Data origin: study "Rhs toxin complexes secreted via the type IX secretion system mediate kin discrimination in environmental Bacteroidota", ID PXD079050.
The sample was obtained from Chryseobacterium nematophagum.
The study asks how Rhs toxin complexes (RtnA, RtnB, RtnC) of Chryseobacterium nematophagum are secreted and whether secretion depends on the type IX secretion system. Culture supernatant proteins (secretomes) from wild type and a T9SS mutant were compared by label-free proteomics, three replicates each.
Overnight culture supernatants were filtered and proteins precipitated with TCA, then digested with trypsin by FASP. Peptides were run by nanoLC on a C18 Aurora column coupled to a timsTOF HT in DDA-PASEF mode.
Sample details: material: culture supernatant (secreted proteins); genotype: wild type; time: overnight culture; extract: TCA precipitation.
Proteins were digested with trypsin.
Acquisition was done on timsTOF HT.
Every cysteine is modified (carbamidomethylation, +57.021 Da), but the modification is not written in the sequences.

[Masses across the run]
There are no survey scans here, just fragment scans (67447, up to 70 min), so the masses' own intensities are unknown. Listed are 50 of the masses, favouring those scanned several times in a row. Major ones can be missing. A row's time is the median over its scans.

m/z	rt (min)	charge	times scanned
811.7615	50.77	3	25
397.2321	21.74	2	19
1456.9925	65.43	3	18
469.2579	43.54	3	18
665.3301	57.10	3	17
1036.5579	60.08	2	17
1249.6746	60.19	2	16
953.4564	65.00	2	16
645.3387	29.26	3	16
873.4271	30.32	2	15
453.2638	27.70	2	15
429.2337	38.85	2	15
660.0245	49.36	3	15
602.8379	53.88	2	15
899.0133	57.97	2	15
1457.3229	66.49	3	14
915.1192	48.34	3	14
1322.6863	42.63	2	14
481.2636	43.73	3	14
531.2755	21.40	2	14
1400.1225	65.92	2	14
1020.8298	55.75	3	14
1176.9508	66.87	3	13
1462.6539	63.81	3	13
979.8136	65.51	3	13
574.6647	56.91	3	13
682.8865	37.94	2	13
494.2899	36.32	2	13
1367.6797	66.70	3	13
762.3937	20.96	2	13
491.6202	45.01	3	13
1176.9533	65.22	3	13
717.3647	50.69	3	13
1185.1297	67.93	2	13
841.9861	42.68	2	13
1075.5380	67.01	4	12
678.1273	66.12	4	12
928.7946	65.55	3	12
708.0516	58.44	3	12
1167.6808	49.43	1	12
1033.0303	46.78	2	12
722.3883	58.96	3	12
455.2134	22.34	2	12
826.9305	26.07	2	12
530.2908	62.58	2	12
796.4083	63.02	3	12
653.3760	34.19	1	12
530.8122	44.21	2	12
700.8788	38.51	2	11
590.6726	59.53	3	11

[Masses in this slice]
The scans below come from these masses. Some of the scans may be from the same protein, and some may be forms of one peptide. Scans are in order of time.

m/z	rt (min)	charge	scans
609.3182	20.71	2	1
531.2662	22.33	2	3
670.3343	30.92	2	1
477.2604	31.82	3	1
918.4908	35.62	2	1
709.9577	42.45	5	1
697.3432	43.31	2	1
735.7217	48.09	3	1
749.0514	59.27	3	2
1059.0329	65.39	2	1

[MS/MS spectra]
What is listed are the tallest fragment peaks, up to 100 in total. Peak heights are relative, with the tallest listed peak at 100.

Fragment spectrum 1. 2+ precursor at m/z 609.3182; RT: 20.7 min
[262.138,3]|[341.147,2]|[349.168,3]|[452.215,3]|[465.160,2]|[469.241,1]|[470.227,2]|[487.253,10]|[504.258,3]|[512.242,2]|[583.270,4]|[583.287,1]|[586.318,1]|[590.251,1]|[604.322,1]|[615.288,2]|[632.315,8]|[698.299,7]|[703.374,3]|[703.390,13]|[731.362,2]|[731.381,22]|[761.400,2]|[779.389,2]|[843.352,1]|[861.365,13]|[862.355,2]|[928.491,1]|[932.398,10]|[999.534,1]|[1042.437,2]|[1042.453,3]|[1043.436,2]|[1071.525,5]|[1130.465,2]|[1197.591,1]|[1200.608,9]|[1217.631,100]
Peak annotations:
- 262.138: y2 +DK
- 487.253: y4 +PQ
- 586.318: y5 +V
- 504.258: b4
- 632.315: b5 +Q
- 731.381: b6 +V
- 1071.525: b9 +PQD
- 469.241: y4-H2O
- 470.227: y4-NH3
- 615.288: b5-NH3
- 604.322: a5
- 703.390: a6
- 1217.631: precursor
- 341.147: int(PQD)
Putative peptide: RFAEQVPQDK (99%)

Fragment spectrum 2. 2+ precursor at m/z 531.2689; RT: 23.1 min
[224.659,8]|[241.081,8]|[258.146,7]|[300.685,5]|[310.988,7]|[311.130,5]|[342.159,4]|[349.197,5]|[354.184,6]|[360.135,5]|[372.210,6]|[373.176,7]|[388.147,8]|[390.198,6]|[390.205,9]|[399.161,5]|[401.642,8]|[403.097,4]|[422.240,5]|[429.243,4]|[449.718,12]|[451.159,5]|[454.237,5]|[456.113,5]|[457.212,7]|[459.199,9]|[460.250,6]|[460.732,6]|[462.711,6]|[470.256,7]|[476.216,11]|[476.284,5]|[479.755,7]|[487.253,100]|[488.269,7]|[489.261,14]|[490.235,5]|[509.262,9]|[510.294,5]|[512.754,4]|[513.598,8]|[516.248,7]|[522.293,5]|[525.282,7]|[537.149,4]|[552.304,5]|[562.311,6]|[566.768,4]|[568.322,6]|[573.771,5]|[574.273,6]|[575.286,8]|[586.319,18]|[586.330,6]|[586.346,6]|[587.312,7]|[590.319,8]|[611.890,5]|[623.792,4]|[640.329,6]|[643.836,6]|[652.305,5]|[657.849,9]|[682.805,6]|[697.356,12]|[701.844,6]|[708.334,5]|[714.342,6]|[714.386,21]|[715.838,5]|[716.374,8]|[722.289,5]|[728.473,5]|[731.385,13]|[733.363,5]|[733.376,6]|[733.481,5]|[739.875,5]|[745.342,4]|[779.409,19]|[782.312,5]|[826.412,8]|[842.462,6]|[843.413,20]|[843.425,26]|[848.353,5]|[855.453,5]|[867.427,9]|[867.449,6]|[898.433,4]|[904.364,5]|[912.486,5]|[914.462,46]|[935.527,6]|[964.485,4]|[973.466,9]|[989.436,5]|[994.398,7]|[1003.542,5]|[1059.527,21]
Relative to scan 1, this peptide measures about 156.10 Da lighter. Shared peaks include scan 1's y4 and y5. Moved by the same mass: scan 1's b5 to 476.216 (b4 here), b6 to 575.286 (b5 here).
Peak annotations:
- 390.198: y3 +QDK
- 487.253: y4 +P
- 586.319: y5 +V
- 714.386: y6 +Q
- 843.425: y7 +E
- 914.462: y8 +A
- 476.216: b4
- 575.286: b5 +V
- 373.176: y3-NH3
- 697.356: y6-NH3
Putative peptide: FAEQVPQDK (99%)

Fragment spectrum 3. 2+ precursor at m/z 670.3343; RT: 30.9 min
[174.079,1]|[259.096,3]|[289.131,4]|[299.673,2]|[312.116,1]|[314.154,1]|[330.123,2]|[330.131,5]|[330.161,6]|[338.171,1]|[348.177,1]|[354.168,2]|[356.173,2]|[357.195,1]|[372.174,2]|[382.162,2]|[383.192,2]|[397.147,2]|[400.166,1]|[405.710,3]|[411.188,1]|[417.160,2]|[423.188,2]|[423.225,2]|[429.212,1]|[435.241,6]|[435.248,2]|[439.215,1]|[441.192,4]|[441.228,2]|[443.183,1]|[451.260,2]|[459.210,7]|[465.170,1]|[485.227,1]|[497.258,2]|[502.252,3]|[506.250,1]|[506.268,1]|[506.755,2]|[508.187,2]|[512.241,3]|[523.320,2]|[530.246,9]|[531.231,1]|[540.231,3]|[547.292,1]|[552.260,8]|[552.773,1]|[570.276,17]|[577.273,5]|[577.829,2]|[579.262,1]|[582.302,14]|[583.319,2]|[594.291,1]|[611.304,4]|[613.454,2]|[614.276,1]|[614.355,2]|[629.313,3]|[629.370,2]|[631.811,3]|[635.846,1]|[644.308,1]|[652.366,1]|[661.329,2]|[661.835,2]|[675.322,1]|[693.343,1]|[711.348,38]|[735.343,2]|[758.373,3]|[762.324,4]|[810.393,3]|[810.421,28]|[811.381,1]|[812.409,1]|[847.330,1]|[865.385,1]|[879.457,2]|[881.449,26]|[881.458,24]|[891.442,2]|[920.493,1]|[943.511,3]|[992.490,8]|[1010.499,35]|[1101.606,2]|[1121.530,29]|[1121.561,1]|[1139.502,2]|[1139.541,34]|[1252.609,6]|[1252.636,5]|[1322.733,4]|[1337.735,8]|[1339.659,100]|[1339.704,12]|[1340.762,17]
Peak annotations:
- 435.241: y3 +CKK
- 582.302: y4 +F
- 711.348: y5 +E
- 356.173: y5²⁺
- 810.421: y6 +V
- 405.710: y6²⁺
- 881.458: y7 +A
- 441.228: y7²⁺
- 1010.499: y8 +E
- 1139.541: y9 +E
- 570.276: y9²⁺
- 1252.636: y10 +L
- 330.161: b3 +SLE
- 459.210: b4 +E
- 530.246: b5 +A
- 629.313: b6 +V
- 693.343: y5-H2O
- 992.490: y8-H2O
- 1121.530: y9-H2O
- 441.192: b4-H2O
- 512.241: b5-H2O
- 611.304: b6-H2O
- 502.252: a5
- 661.329: precursor-H2O²⁺
- 1339.659: precursor
- 289.131: int(CK)
- 330.131: int(EEA)
- 354.168: int(LEE-H2O)
- 372.174: int(LEE)
- 661.835: precursor-H2O²⁺+i
Putative peptide: SLEEAVEFCKK (99%)

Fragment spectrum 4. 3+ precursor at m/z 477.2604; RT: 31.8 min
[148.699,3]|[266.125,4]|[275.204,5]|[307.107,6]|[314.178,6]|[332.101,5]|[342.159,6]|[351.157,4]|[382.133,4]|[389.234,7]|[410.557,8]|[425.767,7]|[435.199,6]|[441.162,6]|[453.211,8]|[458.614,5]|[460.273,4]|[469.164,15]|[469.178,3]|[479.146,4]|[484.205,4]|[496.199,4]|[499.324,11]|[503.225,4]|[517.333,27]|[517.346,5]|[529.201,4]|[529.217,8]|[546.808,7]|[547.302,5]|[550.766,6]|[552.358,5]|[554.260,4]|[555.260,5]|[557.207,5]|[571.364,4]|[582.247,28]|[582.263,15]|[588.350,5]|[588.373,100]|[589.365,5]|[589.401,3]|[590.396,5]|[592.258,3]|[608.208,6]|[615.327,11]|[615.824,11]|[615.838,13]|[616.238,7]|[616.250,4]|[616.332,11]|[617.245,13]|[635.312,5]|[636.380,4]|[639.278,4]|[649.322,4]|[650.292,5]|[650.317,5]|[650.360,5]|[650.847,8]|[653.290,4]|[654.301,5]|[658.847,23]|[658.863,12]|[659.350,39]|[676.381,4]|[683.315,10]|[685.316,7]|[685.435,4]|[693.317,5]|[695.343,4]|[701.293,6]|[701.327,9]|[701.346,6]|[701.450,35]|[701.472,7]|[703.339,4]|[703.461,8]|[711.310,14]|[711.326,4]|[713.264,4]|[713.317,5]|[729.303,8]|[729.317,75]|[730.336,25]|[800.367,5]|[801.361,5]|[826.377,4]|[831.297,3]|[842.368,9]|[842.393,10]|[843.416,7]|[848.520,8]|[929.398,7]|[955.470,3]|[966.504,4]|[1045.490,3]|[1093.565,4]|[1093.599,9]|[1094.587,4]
Peak annotations:
- 275.204: y2 +KK
- 517.333: y4 +EL
- 588.373: y5 +A
- 701.450: y6 +L
- 848.520: y7 +F
- 546.808: y9²⁺ +DE
- 615.327: y10²⁺ +H
- 410.557: y10³⁺
- 658.847: y11²⁺ +S
- 453.211: b4
- 582.247: b5 +E
- 729.317: b6 +F
- 842.393: b7 +L
- 499.324: y4-H2O
- 435.199: b4-H2O
- 711.310: b6-H2O
- 701.327: a6
- 382.133: int(HDE)
- 469.164: int(SHDE)
- 529.201: int(HDEF)
- 615.824: y10²⁺+i
Putative peptide: ISHDEFLAELKK (99%)

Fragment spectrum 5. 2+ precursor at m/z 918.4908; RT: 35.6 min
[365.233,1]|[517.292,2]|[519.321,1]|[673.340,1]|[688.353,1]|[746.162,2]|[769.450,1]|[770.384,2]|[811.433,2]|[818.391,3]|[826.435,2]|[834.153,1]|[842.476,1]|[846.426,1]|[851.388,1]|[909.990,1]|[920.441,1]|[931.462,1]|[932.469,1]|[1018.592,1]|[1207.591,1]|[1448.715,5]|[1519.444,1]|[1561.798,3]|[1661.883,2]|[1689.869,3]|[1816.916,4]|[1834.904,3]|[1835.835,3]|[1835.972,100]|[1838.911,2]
Peak annotations:
- 517.292: y4
- 818.391: y7 +GDE
- 931.462: y8 +L
- 688.353: y12²⁺
- 826.435: y14²⁺ +IY
- 1018.592: b9
- 1448.715: b13
- 1561.798: b14 +I
- 1689.869: b15 +Q
- 909.990: precursor-NH3²⁺
- 1835.972: precursor
Putative peptide: LAIYGIHHLGDEEIQK (90%)

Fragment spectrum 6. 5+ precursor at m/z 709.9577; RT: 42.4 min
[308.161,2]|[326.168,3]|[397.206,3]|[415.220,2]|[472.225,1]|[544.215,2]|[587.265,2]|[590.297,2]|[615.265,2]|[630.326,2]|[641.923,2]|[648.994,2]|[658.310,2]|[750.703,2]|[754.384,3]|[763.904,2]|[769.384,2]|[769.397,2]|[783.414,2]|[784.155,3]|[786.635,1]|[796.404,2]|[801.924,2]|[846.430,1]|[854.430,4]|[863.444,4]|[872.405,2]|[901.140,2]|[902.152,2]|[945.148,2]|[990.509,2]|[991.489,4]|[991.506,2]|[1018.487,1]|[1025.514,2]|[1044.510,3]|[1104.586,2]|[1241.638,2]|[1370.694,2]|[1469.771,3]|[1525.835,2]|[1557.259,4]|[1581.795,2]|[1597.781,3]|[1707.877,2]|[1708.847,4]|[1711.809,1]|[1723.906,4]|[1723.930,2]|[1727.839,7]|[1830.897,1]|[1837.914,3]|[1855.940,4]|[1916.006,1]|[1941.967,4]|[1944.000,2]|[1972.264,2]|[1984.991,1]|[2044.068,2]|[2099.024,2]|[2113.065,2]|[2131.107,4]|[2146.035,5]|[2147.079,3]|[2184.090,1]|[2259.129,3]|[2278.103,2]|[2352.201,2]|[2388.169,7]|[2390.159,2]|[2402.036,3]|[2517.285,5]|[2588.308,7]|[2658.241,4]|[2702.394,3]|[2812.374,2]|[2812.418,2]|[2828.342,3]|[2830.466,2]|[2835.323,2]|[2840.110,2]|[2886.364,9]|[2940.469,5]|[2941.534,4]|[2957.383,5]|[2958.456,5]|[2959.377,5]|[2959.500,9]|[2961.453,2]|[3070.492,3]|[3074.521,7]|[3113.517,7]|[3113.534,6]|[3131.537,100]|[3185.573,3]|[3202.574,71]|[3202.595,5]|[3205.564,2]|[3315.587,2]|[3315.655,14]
Peak annotations:
- 854.430: y7
- 991.489: y8 +H
- 1104.586: y9 +L
- 1241.638: y10 +H
- 1370.694: y11 +E
- 1469.771: y12 +V
- 1727.839: y14 +EE
- 1855.940: y15 +K
- 2147.079: y18 +GFS
- 2517.285: y21 +KEL
- 2588.308: y22 +A
- 863.444: y22³⁺
- 901.140: y23³⁺ +L
- 2830.466: y24 +E
- 2959.500: y25 +E
- 3074.521: y26 +D
- 1025.514: y26³⁺
- 3131.537: y27 +G
- 1044.510: y27³⁺
- 3202.574: y28 +A
- 3315.655: y29 +L
- 1708.847: y30²⁺ +T
- 415.220: b4
- 587.265: b6 +GD
- 1581.795: y13-NH3
- 1837.914: y15-H2O
- 2812.418: y24-H2O
- 3113.517: y27-H2O
- 1557.259: y27-H2O²⁺
- 3185.573: y28-NH3
- 326.168: b3-H2O
- 397.206: b4-H2O
- 2812.374: b25-NH3
Putative peptide: ETLAGDEELAKELGFSKEEVEHLHHNEVEVK (99%)

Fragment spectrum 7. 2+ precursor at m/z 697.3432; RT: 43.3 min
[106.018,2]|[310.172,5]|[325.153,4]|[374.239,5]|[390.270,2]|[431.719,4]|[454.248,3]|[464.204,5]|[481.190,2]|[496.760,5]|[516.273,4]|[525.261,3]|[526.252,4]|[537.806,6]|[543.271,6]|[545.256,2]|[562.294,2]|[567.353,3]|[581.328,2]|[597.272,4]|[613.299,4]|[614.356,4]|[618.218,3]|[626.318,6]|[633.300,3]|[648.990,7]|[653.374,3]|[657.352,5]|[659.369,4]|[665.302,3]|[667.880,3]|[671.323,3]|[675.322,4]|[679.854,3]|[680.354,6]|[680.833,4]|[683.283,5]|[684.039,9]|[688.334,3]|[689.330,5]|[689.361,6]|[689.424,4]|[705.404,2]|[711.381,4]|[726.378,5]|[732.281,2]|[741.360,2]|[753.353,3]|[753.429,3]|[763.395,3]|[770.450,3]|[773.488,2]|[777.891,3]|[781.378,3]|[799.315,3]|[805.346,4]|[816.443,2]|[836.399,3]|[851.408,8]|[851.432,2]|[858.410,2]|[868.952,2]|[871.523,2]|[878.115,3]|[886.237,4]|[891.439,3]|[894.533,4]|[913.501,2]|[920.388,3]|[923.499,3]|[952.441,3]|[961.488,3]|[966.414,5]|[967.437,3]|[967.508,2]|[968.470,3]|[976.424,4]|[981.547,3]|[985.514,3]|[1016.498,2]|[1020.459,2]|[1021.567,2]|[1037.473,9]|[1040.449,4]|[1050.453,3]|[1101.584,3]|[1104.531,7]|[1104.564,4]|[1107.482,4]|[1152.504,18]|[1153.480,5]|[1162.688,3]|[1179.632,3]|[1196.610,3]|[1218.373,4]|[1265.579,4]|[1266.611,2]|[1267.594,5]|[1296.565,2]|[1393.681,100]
Peak annotations:
- 851.408: y6
- 966.414: y7 +D
- 1037.473: y8 +A
- 1152.504: y9 +D
- 1265.579: y10 +L
- 633.300: y10²⁺
- 543.271: b5
- 1104.531: b9
- 1020.459: y8-NH3
- 525.261: b5-H2O
- 526.252: b5-NH3
- 858.410: b7-H2O
- 688.334: precursor-H2O²⁺
- 1393.681: precursor
Putative peptide: KLDADWFIDDR (99%)

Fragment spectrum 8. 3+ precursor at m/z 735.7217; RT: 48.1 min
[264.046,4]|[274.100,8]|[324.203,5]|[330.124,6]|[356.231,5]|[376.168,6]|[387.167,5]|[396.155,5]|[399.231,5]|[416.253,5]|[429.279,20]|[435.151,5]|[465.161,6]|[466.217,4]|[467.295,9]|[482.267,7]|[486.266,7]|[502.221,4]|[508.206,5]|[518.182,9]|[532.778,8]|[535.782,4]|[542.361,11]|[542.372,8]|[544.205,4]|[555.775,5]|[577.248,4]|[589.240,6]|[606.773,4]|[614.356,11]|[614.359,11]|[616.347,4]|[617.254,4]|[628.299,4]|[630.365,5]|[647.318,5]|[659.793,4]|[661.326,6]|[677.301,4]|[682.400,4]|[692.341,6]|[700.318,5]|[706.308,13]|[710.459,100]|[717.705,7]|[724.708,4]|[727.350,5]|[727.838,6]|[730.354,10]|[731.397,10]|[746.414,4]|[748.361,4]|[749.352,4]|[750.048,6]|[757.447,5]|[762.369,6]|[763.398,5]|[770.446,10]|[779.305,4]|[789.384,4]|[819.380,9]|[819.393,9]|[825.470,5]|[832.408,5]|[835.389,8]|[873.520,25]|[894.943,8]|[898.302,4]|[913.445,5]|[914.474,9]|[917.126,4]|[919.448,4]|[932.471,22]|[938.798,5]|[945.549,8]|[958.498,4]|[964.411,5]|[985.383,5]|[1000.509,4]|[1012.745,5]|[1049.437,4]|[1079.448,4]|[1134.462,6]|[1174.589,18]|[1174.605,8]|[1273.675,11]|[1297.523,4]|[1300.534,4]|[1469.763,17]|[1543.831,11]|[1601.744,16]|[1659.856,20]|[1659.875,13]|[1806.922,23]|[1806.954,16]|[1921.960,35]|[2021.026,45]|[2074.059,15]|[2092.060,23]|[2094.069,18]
Peak annotations:
- 429.279: y4
- 542.361: y5 +I
- 710.459: y7 +PA
- 873.520: y8 +Y
- 1174.605: y11 +DDA
- 1273.675: y12 +V
- 1659.856: y16
- 1806.922: y17 +F
- 1921.960: y18 +D
- 2021.026: y19 +V
- 2092.060: y20 +A
- 399.231: b4
- 661.326: b6 +FD
- 819.393: b8 +GT
- 932.471: b9 +I
- 2074.059: y20-H2O
- 700.318: b7-H2O
- 914.474: b9-H2O
- 435.151: int(DFDG)
- 465.161: int(DDAY)
- 467.295: int(PAIGK)
Putative peptide: IAVDFDGTIVDDAYPAIGKPK (99%)

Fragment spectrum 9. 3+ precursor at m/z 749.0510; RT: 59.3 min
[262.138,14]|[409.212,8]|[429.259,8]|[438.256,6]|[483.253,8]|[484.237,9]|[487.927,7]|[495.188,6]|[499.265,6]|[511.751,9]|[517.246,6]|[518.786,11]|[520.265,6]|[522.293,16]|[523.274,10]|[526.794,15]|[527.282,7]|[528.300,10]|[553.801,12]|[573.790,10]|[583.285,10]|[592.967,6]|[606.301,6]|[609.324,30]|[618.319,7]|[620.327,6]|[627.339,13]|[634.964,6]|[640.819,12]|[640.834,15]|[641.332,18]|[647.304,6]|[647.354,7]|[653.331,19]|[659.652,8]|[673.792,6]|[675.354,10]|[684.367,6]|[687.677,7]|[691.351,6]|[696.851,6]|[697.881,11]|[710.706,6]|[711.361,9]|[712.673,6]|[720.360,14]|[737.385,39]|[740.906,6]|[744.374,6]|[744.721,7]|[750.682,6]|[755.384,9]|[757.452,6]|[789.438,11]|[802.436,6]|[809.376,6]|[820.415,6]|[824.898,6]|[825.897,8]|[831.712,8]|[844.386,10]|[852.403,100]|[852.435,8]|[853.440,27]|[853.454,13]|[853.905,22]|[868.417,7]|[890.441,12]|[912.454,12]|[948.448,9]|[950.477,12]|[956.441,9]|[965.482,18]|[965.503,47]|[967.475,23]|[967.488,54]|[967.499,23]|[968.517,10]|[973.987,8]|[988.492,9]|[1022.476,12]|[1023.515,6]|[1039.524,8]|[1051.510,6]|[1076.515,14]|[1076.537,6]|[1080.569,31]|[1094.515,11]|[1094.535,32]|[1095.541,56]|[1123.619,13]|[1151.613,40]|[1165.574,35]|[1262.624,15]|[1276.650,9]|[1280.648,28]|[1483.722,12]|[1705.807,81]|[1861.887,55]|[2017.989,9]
Peak annotations:
- 262.138: y2 +DK
- 409.212: y3 +F
- 522.293: y4 +L
- 609.324: y5 +S
- 737.385: y6 +Q
- 852.403: y7 +D
- 965.503: y8 +L
- 483.253: y8²⁺
- 1094.535: y9 +E
- 1165.574: y10 +A
- 583.285: y10²⁺
- 696.851: y12²⁺ +NL
- 2017.989: y17
- 653.331: b5
- 853.440: b7 +SL
- 967.488: b8 +N
- 1080.569: b9 +L
- 1151.613: b10 +A
- 1280.648: b11 +E
- 640.834: b11²⁺
- 720.360: y6-NH3
- 1076.515: y9-H2O
- 950.477: b8-NH3
- 1262.624: b11-H2O
- 853.905: b15-NH3²⁺
- 1123.619: a10
- 641.332: b11²⁺+i
Putative peptide: VKDFYSLNLAELDQSLFDK (99%)

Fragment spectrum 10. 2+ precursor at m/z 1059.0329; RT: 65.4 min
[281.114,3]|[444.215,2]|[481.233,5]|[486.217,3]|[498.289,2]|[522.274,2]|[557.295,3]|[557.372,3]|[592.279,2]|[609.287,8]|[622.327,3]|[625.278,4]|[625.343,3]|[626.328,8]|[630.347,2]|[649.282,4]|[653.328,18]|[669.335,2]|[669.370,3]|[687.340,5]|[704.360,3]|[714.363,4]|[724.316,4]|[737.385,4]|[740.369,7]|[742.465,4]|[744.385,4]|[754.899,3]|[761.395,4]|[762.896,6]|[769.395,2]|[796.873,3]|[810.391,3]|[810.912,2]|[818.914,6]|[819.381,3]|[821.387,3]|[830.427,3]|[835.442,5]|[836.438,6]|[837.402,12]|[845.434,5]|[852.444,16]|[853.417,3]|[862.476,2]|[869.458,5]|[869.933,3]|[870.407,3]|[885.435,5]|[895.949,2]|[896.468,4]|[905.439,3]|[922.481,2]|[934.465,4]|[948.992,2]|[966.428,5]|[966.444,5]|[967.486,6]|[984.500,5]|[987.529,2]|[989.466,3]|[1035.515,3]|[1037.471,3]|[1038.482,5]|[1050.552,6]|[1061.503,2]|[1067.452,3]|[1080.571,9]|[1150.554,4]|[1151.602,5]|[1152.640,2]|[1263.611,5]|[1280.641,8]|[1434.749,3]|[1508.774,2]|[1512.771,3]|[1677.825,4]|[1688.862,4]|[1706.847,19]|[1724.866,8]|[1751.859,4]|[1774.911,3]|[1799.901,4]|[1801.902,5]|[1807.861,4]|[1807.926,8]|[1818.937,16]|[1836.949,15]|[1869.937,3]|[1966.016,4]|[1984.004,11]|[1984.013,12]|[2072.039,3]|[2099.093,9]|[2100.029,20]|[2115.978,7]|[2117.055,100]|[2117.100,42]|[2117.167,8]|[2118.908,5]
Compared with scan 9, the neutral mass is about 128.08 Da lighter. Recurring here: that scan's b5, b8, b9, b10 and b11. Moved by the same mass: that scan's y5 to 481.233 (y4 here), y7 to 724.316 (y6 here), y9 to 966.444 (y8 here), y10 to 1037.471 (y9 here).
Peak annotations:
- 281.114: y2 +FD
- 481.233: y4 +SL
- 609.287: y5 +Q
- 724.316: y6 +D
- 837.402: y7 +L
- 966.444: y8 +E
- 1037.471: y9 +A
- 1150.554: y10 +L
- 653.328: b5
- 740.369: b6 +S
- 967.486: b8 +LN
- 1080.571: b9 +L
- 1151.602: b10 +A
- 1280.641: b11 +E
- 1508.774: b13 +LD
- 754.899: b13²⁺
- 818.914: b14²⁺ +Q
- 1836.949: b16 +SL
- 1984.004: b17 +F
- 819.381: y7-H2O
- 835.442: b7-H2O
- 1263.611: b11-NH3
- 810.391: b14-NH3²⁺
- 1706.847: b15-NH3
- 853.417: b15-H2O²⁺
- 1818.937: b16-H2O
- 1966.016: b17-H2O
- 2117.055: precursor
- 486.217: int(ELDQ)
Putative peptide: VKDFYSLNLAELDQSLFD (99%)

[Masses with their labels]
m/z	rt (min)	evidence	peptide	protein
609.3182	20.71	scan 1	RFAEQVPQDK	Trigger factor (A0A3M7LB21)
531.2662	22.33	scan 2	FAEQVPQDK	Trigger factor (A0A3M7LB21)
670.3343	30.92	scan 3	SLEEAVEFCKK	Hydrolase (A0A3M7LAY2)
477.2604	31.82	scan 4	ISHDEFLAELKK	Trigger factor (A0A3M7LB21)
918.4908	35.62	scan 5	LAIYGIHHLGDEEIQK	Trigger factor (A0A3M7LB21)
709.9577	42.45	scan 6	ETLAGDEELAKELGFSKEEVEHLHHNEVEVK	Trigger factor (A0A3M7LB21)
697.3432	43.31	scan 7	KLDADWFIDDR	Hydrolase (A0A3M7LAY2)
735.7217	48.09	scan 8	IAVDFDGTIVDDAYPAIGKPK	Hydrolase (A0A3M7LAY2)
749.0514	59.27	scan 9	VKDFYSLNLAELDQSLFDK	Trigger factor (A0A3M7LB21)
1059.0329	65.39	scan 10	VKDFYSLNLAELDQSLFD	Trigger factor (A0A3M7LB21)

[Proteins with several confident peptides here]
- Scans 1, 2, 4, 5, 6, 9 and 10: 7 peptides of Trigger factor (D1631_06480, A0A3M7LB21). These scans cover residues 148-157, 214-263, 379-394 and 433-444 of its 444 residues.
- Scans 3, 7 and 8: 3 peptides of Hydrolase (D1631_10265, A0A3M7LAY2). These scans cover residues 7-27, 54-64 and 89-99 of its 143 residues.